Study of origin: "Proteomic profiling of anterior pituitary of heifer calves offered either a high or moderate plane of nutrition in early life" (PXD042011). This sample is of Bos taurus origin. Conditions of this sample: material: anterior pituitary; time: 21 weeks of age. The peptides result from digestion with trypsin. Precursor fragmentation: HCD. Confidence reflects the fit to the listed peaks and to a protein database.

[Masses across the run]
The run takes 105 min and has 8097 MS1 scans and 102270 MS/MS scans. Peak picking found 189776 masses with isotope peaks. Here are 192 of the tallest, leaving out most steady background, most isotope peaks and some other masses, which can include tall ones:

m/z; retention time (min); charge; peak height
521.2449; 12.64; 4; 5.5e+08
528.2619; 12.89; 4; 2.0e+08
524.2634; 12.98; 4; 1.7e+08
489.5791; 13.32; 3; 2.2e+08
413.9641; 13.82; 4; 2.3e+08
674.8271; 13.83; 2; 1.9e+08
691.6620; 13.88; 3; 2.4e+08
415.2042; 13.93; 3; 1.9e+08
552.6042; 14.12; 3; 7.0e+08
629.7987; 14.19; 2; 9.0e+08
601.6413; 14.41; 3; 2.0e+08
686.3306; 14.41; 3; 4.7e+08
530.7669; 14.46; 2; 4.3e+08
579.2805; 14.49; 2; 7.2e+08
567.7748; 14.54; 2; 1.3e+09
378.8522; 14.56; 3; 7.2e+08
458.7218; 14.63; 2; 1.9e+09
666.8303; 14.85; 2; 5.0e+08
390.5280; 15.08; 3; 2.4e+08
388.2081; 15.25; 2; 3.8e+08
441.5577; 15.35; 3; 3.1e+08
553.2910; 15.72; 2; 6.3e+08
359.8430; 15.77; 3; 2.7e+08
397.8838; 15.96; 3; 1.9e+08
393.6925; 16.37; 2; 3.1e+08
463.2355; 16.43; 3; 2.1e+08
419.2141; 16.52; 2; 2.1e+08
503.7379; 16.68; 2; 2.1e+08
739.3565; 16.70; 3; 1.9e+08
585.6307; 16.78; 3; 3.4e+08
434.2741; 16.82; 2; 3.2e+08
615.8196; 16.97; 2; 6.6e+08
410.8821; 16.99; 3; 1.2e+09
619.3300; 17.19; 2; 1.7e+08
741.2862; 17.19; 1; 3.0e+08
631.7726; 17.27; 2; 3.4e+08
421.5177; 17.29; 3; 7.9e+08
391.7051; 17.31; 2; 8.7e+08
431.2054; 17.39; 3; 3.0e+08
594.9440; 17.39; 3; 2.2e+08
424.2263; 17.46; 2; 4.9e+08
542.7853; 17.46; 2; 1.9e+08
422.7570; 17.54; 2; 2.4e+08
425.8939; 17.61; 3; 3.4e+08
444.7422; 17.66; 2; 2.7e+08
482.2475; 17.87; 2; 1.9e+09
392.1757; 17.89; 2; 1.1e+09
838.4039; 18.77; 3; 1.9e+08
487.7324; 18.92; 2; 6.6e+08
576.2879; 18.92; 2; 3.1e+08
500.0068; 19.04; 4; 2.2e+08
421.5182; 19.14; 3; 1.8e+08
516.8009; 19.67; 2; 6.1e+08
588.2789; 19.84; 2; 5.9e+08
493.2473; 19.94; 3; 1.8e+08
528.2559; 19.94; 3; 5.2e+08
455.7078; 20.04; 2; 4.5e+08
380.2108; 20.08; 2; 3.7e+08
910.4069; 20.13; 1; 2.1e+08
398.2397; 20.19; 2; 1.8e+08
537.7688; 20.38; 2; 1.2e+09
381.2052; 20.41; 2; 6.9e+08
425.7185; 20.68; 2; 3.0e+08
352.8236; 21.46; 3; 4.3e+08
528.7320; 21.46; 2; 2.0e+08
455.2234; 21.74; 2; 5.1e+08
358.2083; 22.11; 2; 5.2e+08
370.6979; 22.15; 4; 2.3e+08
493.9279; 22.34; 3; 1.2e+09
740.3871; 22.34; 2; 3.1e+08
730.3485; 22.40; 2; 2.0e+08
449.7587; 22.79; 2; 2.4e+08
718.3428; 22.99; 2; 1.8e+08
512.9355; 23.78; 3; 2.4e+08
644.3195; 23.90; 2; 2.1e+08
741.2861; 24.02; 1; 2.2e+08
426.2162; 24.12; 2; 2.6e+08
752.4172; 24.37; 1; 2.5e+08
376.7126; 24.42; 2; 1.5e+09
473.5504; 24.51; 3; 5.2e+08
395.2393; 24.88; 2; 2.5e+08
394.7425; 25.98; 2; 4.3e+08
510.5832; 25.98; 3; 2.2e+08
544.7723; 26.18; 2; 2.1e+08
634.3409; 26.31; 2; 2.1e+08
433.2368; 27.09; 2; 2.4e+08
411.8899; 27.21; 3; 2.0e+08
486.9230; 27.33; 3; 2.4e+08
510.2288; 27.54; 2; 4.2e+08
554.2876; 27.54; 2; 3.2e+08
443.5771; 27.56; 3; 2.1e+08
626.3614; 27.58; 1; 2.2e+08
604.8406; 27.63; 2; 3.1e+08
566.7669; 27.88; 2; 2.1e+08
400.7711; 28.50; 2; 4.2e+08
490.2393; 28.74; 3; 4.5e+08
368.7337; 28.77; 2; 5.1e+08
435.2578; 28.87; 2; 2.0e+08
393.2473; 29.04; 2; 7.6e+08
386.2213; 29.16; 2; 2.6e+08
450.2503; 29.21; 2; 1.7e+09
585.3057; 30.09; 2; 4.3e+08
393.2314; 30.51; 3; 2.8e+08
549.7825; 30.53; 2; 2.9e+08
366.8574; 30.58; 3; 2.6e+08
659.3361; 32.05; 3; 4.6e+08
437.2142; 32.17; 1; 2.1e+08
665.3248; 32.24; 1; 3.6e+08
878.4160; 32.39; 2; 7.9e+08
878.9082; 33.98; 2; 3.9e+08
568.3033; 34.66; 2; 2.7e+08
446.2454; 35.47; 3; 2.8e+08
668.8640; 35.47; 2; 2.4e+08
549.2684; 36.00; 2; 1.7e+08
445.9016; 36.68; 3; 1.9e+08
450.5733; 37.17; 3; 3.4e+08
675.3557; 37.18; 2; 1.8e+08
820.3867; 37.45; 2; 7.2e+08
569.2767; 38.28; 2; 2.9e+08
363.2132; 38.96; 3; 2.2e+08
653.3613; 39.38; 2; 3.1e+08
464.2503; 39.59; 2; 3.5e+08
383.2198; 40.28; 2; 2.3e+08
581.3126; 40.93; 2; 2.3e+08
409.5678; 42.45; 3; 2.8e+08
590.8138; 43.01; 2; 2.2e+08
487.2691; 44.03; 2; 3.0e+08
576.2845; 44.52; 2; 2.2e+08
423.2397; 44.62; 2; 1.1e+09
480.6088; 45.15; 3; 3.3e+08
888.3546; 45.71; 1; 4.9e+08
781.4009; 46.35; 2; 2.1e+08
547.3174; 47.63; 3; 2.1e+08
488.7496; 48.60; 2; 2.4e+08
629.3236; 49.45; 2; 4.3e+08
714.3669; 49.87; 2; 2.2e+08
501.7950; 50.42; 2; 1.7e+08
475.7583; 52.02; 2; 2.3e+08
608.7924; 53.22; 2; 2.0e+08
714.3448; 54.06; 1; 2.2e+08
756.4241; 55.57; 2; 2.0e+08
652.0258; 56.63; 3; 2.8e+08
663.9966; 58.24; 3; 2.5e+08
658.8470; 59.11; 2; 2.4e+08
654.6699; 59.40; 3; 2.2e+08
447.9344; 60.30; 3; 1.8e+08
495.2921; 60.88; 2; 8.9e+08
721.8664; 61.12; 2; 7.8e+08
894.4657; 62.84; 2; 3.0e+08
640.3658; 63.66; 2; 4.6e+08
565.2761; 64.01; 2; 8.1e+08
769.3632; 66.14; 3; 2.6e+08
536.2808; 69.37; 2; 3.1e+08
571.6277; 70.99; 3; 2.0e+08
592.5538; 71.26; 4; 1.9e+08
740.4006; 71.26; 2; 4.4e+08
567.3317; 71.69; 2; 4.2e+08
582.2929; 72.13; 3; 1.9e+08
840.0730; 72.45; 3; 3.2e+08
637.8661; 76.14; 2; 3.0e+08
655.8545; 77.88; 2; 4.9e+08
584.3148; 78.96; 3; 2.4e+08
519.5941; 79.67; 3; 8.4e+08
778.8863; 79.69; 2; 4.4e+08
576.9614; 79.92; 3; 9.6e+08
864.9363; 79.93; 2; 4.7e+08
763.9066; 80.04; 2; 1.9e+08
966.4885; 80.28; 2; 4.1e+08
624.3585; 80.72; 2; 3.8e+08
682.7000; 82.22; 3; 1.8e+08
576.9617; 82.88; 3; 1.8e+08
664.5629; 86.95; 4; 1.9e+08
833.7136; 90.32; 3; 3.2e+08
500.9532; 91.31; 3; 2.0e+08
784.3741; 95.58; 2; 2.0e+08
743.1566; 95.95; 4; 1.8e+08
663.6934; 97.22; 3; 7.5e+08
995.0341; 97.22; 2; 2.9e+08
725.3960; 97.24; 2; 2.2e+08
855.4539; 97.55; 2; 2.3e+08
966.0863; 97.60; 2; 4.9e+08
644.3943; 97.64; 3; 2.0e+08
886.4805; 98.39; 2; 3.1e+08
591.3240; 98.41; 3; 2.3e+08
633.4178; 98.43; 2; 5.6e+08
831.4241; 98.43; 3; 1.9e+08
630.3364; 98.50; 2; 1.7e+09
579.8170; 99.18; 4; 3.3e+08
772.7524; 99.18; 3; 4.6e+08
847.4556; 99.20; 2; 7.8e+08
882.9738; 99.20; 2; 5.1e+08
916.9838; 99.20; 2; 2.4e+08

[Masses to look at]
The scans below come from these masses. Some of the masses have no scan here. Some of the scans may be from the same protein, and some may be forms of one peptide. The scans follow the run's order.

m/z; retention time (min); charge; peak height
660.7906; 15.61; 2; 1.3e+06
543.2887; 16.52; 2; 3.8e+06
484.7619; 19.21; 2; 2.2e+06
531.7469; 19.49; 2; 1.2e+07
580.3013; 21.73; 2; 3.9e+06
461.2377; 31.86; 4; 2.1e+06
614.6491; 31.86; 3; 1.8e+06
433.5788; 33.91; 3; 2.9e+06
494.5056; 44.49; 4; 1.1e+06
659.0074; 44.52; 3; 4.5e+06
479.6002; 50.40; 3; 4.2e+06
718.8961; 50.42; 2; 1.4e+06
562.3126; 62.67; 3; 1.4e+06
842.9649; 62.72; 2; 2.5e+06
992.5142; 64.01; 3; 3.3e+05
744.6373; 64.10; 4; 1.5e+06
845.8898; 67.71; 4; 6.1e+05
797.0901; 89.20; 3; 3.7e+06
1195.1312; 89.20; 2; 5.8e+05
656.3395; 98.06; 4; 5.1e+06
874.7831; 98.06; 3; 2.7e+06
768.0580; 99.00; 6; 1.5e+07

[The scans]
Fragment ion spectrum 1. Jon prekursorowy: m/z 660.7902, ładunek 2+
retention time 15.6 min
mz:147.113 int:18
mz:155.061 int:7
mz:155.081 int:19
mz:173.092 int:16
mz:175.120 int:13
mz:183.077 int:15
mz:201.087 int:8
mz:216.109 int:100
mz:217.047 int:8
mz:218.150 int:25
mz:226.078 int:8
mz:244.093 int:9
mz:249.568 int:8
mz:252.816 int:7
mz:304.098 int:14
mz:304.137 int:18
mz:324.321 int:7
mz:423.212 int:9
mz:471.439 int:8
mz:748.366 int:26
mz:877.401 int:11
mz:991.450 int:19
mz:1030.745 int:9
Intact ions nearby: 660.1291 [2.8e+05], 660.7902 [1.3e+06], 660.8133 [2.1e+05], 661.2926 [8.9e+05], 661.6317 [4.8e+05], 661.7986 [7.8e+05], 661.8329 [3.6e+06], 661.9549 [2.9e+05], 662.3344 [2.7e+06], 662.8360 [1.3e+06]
Proposed peptide: EAENEC[Carbamidomethyl]EQLAK (0.99)
Ion assignments: y6 (748.366), y2 (218.150), y8 (991.450), y1 (147.113), a2 (173.092), b2-H2O (183.077), y7 (877.401), b2 (201.087)

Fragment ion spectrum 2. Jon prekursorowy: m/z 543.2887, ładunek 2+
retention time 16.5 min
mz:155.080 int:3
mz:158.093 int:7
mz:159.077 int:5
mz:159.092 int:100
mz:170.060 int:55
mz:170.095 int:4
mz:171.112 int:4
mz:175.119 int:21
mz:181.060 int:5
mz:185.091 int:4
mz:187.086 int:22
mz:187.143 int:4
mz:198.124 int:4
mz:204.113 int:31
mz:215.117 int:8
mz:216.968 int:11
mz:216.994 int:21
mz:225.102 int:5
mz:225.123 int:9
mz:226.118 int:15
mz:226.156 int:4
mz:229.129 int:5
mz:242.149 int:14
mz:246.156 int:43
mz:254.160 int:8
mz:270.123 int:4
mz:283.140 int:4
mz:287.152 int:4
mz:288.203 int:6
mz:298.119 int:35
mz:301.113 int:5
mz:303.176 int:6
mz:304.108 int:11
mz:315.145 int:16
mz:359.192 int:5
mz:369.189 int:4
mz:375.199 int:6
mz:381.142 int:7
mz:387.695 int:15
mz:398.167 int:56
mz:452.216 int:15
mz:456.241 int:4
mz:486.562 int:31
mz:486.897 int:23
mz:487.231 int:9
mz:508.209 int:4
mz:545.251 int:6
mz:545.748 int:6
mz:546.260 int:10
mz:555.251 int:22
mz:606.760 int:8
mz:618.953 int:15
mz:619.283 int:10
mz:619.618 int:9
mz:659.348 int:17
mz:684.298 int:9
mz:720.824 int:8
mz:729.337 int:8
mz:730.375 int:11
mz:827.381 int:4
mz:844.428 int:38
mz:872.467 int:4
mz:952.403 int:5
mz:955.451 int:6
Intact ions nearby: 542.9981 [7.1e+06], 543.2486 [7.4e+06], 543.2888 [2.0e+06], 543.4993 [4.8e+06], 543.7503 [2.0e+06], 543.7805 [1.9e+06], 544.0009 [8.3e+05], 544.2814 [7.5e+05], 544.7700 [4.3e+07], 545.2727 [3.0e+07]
Proposed peptide: LQNALNEQR (0.99)
Ion assignments: y7 (844.428), y1 (175.119), y5 (659.348), b2 (242.149), y6 (730.375), y4 (546.260), b2-NH3 (225.123), y1-NH3 (158.093), y8-NH3 (955.451), y2 (303.176)

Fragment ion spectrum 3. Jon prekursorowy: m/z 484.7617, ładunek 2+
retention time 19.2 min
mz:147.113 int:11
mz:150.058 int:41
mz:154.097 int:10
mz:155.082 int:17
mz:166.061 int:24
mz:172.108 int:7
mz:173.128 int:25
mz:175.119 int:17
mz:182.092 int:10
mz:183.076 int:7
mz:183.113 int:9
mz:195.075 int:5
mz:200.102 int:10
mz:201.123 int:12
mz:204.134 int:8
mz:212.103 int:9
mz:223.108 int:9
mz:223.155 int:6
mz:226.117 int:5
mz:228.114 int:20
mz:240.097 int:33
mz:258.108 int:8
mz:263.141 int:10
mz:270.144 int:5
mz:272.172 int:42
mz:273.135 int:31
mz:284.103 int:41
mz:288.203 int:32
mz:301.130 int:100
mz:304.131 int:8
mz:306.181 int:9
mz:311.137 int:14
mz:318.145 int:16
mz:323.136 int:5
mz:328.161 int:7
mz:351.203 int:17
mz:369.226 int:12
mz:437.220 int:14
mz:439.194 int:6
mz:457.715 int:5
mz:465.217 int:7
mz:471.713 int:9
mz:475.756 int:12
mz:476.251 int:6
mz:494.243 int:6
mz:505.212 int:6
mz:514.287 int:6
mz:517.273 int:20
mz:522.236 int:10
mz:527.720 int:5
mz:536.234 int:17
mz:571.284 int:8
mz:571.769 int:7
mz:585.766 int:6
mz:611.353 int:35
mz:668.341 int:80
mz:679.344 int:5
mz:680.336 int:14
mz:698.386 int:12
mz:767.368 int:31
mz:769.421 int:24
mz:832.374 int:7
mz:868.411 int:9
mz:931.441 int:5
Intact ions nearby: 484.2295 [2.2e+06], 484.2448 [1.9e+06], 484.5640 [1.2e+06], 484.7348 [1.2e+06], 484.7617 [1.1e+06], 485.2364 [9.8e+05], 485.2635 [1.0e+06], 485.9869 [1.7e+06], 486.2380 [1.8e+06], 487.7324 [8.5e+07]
Proposed peptide: QAASPLEPR (0.99)
Ion assignments: y2 (272.172), y5 (611.353), y7 (769.421), y1 (175.119), b5-H2O (437.220), b7-NH3 (680.336), precursor-H2O(2+) (475.756), y6 (698.386), b2 (200.102), b2-H2O (182.092), y5(2+) (306.181), a2 (172.108), b2-NH3 (183.076), precursor-NH3(2+) (476.251), b7-H2O (679.344)

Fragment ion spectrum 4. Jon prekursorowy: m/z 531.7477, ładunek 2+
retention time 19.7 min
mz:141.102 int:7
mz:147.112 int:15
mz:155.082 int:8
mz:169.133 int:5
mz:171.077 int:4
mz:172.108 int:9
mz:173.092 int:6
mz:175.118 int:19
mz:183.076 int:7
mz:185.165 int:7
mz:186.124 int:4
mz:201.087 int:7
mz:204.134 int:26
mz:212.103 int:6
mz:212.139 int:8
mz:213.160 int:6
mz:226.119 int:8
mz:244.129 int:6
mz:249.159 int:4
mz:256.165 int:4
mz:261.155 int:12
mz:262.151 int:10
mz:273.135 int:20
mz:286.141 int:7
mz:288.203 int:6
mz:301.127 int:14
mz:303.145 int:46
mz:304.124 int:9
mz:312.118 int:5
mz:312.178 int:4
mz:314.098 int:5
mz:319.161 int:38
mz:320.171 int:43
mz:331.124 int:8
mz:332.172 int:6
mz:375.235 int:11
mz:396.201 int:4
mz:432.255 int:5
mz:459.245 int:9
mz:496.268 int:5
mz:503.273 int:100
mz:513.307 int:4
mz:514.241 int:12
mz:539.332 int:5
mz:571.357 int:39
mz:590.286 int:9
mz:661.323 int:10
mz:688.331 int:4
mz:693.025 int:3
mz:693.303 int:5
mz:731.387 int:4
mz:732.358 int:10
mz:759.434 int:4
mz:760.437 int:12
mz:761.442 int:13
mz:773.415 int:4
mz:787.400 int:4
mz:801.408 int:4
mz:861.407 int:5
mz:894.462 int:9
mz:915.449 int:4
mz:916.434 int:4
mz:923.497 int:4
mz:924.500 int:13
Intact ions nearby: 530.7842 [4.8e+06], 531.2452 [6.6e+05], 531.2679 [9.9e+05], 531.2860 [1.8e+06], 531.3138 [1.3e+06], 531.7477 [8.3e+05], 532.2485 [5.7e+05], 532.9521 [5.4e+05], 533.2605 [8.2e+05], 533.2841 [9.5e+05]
Proposed peptide: ESDC[Carbamidomethyl]PVLSR (0.90)
Ion assignments: y5 (571.357), y1 (175.118), y3 (375.235), y2 (262.151), b3-H2O (314.098), y6 (731.387)

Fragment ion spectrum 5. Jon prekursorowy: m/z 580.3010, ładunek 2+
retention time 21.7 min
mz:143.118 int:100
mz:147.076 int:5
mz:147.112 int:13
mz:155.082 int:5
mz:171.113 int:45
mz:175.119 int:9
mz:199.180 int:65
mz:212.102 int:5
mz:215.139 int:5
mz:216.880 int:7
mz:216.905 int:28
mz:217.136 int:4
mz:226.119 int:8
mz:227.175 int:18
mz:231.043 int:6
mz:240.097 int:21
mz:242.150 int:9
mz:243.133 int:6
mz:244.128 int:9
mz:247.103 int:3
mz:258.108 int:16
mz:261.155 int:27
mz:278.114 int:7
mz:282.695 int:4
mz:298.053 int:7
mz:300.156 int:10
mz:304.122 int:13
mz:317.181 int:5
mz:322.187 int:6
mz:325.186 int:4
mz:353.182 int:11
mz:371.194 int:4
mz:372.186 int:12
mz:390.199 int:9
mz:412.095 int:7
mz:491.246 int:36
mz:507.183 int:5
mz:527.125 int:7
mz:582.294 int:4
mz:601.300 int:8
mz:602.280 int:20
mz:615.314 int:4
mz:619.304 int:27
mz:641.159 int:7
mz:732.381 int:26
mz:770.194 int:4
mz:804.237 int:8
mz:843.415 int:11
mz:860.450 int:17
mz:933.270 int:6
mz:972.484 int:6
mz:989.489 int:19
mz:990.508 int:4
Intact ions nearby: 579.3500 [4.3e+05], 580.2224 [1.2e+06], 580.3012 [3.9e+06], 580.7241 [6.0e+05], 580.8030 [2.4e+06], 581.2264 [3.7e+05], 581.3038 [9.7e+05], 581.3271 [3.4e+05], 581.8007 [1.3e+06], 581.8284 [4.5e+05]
Proposed peptide: GLEQLQTENK (0.99)
Ion assignments: a2 (143.118), b2 (171.113), y4 (491.246), y2 (261.155), y5 (619.304), y6 (732.381), int(EQ-H2O) (240.097), y5-NH3 (602.280), y8 (989.489), y7 (860.450), int(EQ) (258.108), y1 (147.112), y3-H2O (372.186), int(LEQ-H2O) (353.182), y7-NH3 (843.415), b3 (300.156), int(QL) (242.150), y2-NH3 (244.128), y3 (390.199), y5-H2O (601.300), int(LE) (243.133), int(LE-CO) (215.139), int(LEQ) (371.194)

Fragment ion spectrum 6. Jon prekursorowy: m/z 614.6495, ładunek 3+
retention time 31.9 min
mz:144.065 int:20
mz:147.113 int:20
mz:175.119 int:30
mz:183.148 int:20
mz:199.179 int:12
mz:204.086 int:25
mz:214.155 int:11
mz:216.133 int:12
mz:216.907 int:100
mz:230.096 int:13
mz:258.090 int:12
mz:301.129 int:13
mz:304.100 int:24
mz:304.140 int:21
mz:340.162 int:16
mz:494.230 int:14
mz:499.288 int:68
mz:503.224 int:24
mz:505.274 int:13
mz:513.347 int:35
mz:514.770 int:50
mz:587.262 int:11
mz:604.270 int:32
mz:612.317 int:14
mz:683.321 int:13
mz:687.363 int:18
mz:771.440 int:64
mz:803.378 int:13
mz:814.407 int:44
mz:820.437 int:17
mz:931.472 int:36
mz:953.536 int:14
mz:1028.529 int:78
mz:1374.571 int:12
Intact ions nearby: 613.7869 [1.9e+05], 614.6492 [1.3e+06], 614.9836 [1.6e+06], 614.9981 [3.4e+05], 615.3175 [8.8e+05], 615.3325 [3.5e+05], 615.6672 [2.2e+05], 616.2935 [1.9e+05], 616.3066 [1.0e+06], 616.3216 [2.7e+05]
Proposed peptide: TTHYTPLPC[Carbamidomethyl]GSNPLKR (0.99)
Ion assignments: y9 (1028.529), y7 (771.440), y9(2+) (514.770), b7 (814.407), y8 (931.472), y4 (513.347), b5 (604.270), y1 (175.119), b4 (503.224), y14(2+) (820.437), b3 (340.162), int(PC[Carbamidomethyl]-CO) (230.096), int(HY) (301.129), b6-H2O (683.321), int(PC[Carbamidomethyl]) (258.090)

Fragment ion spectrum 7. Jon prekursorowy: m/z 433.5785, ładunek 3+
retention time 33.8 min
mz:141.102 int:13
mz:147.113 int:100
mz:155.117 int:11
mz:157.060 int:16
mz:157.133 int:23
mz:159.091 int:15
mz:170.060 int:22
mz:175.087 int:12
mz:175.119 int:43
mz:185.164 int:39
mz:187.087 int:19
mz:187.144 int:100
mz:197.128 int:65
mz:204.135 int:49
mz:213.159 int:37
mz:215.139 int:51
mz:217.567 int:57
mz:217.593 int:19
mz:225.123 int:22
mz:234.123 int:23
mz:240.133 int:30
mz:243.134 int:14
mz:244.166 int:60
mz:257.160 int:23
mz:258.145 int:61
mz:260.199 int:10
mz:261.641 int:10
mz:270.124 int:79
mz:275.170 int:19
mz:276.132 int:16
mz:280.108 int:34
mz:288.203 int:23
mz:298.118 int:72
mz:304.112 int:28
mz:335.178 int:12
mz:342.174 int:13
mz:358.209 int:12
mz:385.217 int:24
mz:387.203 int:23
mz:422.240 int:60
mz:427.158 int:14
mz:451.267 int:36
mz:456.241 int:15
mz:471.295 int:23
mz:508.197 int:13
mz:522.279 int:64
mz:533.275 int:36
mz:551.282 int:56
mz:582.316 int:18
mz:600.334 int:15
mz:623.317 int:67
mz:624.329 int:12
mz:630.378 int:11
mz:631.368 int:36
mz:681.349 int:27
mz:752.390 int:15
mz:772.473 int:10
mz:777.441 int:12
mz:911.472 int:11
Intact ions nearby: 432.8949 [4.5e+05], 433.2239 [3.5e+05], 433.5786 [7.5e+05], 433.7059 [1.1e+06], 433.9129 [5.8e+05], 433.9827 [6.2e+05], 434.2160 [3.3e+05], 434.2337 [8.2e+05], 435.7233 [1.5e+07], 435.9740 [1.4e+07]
Proposed peptide: REVHFLELQK (0.99)
Ion assignments: y1 (147.113), b4 (522.279), y2-NH3 (258.145), b3 (385.217), y2-H2O (257.160), y2 (275.170), b7(2+) (456.241), y6 (777.441), b5(2+) (335.178), b7 (911.472), y5 (630.378), b4(2+) (261.641)

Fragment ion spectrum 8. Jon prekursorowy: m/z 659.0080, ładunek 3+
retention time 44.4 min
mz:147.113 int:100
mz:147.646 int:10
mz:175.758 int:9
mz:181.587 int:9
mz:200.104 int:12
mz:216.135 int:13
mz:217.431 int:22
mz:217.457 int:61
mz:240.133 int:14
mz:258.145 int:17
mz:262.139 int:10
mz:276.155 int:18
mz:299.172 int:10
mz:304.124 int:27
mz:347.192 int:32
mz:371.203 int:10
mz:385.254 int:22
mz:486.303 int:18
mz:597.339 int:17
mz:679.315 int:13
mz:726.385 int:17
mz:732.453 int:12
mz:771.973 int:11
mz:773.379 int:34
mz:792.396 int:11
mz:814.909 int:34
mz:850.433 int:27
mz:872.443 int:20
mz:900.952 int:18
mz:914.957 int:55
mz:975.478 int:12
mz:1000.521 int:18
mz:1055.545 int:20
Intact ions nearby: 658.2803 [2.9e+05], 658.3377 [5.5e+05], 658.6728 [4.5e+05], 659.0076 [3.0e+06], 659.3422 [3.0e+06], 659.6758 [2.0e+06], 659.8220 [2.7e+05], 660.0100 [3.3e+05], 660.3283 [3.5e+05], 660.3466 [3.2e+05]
Proposed peptide: SSALREEVQTLREEAEK (0.90)
Ion assignments: y1 (147.113), b16(2+) (914.957), b14(2+) (814.909), b7 (773.379), y3 (347.192), b15(2+) (850.433), b8 (872.443), y2 (276.155), y2-H2O (258.145)

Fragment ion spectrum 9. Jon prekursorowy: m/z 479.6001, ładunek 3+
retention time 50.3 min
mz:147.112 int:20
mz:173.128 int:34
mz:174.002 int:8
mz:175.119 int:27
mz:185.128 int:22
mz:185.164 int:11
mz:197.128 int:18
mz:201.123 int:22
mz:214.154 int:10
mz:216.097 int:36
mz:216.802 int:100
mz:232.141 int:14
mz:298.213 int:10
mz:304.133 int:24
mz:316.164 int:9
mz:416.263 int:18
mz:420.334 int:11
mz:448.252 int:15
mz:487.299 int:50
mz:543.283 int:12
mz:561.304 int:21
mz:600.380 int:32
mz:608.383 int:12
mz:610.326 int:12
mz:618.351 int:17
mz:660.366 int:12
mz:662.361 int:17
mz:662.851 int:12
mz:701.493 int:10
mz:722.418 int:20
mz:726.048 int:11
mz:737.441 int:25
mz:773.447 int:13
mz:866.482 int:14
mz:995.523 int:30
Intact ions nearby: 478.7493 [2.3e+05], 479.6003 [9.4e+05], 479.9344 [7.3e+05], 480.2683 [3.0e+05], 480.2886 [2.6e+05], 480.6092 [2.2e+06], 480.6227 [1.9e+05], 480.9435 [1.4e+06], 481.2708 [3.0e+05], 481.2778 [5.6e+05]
Proposed peptide: LSQLEEHLAQLR (0.99)
Ion assignments: y4 (487.299), a2 (173.128), y5 (600.380), y8 (995.523), y1 (175.119), y6 (737.441), b2 (201.123), y3 (416.263), y11(2+) (662.361), y7 (866.482), y10-NH3(2+) (610.326)

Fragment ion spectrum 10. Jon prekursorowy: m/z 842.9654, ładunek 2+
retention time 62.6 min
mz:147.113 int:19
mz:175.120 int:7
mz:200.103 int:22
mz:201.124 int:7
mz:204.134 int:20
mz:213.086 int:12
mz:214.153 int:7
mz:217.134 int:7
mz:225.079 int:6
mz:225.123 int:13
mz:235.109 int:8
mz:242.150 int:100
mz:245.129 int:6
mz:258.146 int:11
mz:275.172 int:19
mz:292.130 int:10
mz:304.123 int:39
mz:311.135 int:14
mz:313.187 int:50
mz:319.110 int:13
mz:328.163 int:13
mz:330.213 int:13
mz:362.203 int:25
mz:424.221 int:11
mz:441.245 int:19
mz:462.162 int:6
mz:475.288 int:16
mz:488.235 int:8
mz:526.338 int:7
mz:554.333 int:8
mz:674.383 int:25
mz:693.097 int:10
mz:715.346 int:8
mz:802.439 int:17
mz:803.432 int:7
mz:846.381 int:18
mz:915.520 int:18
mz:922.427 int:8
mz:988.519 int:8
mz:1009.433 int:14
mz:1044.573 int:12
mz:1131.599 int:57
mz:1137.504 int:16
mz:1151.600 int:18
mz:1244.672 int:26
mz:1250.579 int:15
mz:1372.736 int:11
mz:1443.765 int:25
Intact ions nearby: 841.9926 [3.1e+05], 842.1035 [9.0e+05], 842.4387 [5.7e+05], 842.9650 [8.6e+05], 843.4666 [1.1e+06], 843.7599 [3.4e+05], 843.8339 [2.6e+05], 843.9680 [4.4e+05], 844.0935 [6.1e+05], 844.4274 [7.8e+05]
Proposed peptide: LQAQLSELQAQLSQK (0.99)
Ion assignments: b2 (242.150), y10 (1131.599), b3 (313.187), y11 (1244.672), y3 (362.203), y6 (674.383), y13 (1443.765), int(QA) (200.103), y2 (275.172), b4 (441.245), y1 (147.113), y8 (915.520), y7 (802.439), y4 (475.288), b2-NH3 (225.123), int(QAQ) (328.163), y9 (1044.573), y12 (1372.736), y2-NH3 (258.146), b4-NH3 (424.221), b5 (554.333), a2 (214.153), int(LS) (201.124), a5 (526.338)
Apparently also in the isolation window: SRAEAEAMYQIKYEELQTLAGK (3+, m/z 843.76): y2 (204.134), b8 (846.381), b10 (1137.504), y10 (1151.600), b11 (1250.579)

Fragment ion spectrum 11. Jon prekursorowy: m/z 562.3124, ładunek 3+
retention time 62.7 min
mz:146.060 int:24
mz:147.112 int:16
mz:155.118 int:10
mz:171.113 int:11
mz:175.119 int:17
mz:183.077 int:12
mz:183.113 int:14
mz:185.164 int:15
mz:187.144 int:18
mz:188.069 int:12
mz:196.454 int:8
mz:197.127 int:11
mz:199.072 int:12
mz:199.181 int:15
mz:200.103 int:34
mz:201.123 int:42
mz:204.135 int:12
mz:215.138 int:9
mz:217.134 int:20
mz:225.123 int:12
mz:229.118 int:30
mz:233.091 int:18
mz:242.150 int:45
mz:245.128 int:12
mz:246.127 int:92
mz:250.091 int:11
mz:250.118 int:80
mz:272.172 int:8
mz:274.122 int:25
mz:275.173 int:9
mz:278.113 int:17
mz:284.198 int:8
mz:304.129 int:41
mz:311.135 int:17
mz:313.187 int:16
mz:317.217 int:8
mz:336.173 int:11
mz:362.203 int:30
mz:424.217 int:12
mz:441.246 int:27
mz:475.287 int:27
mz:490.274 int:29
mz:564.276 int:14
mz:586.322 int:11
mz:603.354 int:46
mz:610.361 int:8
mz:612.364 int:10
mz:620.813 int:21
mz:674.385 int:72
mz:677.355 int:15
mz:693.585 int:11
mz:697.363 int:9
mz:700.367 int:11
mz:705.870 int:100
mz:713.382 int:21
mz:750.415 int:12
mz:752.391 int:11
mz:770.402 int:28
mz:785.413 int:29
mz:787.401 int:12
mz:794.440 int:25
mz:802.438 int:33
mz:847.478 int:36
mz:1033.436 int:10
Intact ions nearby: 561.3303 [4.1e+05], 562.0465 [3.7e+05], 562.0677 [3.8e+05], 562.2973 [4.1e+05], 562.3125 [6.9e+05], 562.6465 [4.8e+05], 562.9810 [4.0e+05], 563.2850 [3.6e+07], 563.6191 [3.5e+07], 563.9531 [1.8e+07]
The same neutral mass as scan 10, at another charge and at about the same time. Shared peaks include scan 10's b3, b4, y1, y2, y3, y4, y6 and y7.
Proposed peptide: LQAQLSELQAQLSQK (0.99)
Ion assignments: y6 (674.385), y5 (603.354), b2 (242.150), y7 (802.438), y3 (362.203), y7-NH3 (785.413), b7 (770.402), b4 (441.246), y4 (475.287), y13-H2O(2+) (713.382), y1 (147.112), b3 (313.187), b4-NH3 (424.217), b2-NH3 (225.123), b7-H2O (752.391), y5-NH3 (586.322), y2 (275.173)

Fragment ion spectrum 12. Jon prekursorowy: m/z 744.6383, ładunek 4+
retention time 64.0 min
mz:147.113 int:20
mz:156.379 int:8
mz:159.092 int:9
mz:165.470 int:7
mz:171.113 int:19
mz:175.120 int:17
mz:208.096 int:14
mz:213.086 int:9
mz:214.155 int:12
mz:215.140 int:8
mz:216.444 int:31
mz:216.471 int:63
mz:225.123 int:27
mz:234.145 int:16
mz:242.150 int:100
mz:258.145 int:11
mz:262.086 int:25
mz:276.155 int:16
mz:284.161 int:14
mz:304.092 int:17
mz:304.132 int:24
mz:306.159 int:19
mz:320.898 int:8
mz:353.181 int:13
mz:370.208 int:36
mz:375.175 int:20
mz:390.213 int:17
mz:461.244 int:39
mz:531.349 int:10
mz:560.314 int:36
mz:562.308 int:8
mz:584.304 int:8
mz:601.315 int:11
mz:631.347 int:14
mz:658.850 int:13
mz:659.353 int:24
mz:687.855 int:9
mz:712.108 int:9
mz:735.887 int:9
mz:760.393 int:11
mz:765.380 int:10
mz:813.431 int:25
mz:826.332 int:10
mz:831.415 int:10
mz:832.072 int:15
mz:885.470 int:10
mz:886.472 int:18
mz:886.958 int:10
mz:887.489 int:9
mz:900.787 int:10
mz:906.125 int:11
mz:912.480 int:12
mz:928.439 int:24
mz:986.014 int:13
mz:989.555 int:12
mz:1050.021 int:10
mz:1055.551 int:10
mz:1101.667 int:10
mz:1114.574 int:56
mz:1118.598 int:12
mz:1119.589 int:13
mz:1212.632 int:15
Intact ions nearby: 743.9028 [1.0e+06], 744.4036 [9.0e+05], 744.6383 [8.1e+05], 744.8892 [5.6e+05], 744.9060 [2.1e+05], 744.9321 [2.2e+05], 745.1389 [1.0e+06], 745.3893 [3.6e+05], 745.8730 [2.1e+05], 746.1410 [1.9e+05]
Proposed peptide: LQQLGEAHQAQTEALRQELAEAVASQR (0.90)
Ion assignments: b2 (242.150), y4 (461.244), y5 (560.314), b3 (370.208), b2-NH3 (225.123), y8-H2O (813.431), y16(2+) (886.472), y1 (175.120), y3 (390.213), y6 (631.347), y18(2+) (986.014), b3-NH3 (353.181), a2 (214.155), y11(2+) (601.315), int(VAS) (258.145), y7 (760.393), y10-H2O (1055.551)

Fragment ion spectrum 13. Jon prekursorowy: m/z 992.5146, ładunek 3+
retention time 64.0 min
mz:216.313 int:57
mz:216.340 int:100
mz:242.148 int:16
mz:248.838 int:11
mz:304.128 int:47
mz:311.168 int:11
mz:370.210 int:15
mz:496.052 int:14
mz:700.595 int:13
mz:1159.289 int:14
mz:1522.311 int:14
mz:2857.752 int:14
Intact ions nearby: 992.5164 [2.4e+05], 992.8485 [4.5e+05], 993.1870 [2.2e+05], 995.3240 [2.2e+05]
Proposed peptide: LQQLGEAHQAQTEALRQELAEAVASQR (0.60) / something else (0.40)
Ion assignments: b2 (242.148), b3 (370.210)

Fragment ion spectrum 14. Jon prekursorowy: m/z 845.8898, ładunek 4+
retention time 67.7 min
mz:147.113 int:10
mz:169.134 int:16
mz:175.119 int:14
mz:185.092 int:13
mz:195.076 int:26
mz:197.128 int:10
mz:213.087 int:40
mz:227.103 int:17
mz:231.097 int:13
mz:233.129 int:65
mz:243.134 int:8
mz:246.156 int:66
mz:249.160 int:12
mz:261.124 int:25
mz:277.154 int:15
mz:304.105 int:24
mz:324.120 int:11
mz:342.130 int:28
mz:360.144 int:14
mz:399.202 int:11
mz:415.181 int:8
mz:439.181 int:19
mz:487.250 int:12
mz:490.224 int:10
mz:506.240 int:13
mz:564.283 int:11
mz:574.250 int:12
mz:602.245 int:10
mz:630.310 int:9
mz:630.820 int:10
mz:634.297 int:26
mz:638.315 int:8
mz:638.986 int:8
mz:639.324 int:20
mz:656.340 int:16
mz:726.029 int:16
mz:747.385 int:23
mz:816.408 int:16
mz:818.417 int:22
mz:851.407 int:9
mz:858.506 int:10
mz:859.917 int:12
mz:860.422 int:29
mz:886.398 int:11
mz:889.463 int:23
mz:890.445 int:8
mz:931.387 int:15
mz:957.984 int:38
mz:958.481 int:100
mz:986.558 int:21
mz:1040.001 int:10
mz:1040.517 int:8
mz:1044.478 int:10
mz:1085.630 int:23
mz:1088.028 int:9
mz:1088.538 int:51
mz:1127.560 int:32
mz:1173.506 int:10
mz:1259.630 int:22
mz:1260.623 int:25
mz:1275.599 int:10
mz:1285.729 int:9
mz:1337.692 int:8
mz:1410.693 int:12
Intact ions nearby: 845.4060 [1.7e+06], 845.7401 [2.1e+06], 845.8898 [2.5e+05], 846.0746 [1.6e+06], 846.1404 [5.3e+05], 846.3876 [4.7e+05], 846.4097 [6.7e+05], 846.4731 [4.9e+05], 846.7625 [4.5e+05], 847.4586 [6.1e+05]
Proposed peptide: AGDRESEWLEEQQGRPFC[Carbamidomethyl]STQAALQAMER (0.90)
Ion assignments: y5 (634.297), y8 (889.463), y6 (747.385), y7 (818.417), b8 (931.387), y1 (175.119), y4 (506.240), b15(2+) (886.398), y18(2+) (1040.001), b10 (1173.506), b9 (1044.478)

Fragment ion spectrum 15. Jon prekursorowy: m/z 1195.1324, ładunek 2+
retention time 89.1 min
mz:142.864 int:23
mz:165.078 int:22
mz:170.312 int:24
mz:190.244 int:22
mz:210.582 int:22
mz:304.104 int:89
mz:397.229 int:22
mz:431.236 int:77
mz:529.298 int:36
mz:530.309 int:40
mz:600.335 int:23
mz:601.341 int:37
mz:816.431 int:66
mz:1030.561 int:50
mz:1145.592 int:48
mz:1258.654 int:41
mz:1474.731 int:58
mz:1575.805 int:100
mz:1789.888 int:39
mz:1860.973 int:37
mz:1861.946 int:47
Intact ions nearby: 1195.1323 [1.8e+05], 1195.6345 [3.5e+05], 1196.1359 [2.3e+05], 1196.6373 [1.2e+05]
Proposed peptide: LSTQVATLTSELDTLNTAVQQR (0.99)
Ion assignments: y14 (1575.805), y3 (431.236), y7 (816.431), y13 (1474.731), y9 (1030.561), y10 (1145.592), y4 (530.309), y5 (601.341), y17 (1860.973), b5 (529.298), b6 (600.335)

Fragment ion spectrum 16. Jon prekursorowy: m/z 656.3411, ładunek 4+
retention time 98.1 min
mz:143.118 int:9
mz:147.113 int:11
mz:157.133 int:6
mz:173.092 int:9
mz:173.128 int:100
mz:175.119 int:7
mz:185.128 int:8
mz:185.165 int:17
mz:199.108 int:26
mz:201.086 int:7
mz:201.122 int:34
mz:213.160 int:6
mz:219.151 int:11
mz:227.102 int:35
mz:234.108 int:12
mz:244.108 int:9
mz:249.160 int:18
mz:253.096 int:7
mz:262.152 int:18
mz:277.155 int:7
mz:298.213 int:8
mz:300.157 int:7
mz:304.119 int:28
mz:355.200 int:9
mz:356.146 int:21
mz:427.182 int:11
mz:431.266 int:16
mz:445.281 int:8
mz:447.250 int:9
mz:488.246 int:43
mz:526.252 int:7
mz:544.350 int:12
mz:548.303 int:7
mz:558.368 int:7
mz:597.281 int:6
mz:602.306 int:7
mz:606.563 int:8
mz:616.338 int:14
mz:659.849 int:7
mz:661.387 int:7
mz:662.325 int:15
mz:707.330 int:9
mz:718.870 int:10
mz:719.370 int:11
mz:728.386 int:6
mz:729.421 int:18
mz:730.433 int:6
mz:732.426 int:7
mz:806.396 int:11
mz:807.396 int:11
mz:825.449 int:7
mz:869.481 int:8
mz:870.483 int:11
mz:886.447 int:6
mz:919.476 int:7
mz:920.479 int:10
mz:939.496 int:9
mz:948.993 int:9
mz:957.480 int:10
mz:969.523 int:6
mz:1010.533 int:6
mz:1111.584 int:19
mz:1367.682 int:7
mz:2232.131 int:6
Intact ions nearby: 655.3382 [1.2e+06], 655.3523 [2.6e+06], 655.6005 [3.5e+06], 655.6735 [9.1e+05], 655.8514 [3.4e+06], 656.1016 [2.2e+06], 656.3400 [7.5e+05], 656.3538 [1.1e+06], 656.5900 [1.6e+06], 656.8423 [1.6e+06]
Proposed peptide: SLPEEAVAEIQHAEEFLIKPESR (0.90)
Ion assignments: a2 (173.128), y4 (488.246), b2 (201.122), int(PEE) (356.146), y6 (729.421), y2 (262.152), y5 (616.338), int(PEEA) (427.182), y12-H2O(2+) (719.370), y16(2+) (948.993), y11(2+) (659.849), int(PEEAV) (526.252), y1 (175.119), y5-NH3(2+) (300.157), y12(2+) (728.386), b20 (2232.131)
Apparently also in the isolation window: VIHDHFGIVEGLMTTVHAITATQK (4+, m/z 655.35): y1 (147.113), b2 (213.160), y5 (548.303), b5 (602.306), y6 (661.387), y7 (732.426), b7 (806.396), y8 (869.481), b8 (919.476)

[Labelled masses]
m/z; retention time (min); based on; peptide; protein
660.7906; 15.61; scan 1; EAENEC[Carbamidomethyl]EQLAK; NUMA1
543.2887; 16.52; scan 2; LQNALNEQR; NUMA1
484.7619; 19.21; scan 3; QAASPLEPR; NUMA1
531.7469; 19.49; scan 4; ESDC[Carbamidomethyl]PVLSR; BTHRG
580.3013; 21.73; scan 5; GLEQLQTENK; NUMA1
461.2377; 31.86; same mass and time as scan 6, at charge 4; TTHYTPLPC[Carbamidomethyl]GSNPLKR; DKC1
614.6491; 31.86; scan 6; TTHYTPLPC[Carbamidomethyl]GSNPLKR; DKC1
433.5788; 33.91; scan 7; REVHFLELQK; NUMA1
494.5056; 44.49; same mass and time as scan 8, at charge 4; SSALREEVQTLREEAEK; NUMA1
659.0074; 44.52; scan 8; SSALREEVQTLREEAEK; NUMA1
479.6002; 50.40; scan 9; LSQLEEHLAQLR; NUMA1
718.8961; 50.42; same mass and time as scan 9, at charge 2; LSQLEEHLAQLR; NUMA1
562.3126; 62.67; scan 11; LQAQLSELQAQLSQK; NUMA1
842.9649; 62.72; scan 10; LQAQLSELQAQLSQK; NUMA1
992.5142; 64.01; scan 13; LQQLGEAHQAQTEALRQELAEAVASQR (uncertain); NUMA1, if the peptide is right
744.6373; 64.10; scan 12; LQQLGEAHQAQTEALRQELAEAVASQR; NUMA1
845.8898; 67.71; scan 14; AGDRESEWLEEQQGRPFC[Carbamidomethyl]STQAALQAMER; NUMA1
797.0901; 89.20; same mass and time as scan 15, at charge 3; LSTQVATLTSELDTLNTAVQQR; NUMA1
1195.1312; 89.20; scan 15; LSTQVATLTSELDTLNTAVQQR; NUMA1
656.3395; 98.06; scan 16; SLPEEAVAEIQHAEEFLIKPESR; DKC1
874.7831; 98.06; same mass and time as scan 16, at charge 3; SLPEEAVAEIQHAEEFLIKPESR; DKC1
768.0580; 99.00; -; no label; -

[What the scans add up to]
- Scans 1, 2, 3, 5, 7, 8, 9, 10, 11, 12, 14 and 15: 11 peptides of Nuclear mitotic apparatus protein 1 (NUMA1, A0ABI0P0E9). These scans cover residues 177-186, 267-275, 386-397, 495-516, 770-807, 943-971, 1033-1041, 1286-1302, 1587-1601 and 1635-1644 of its 2114 residues. Scan 13 may belong here too.
- Scans 6 and 16: 2 peptides of H/ACA ribonucleoprotein complex subunit DKC1 (DKC1, A7YWH5). These scans cover residues 21-43 and 66-81 of its 506 residues.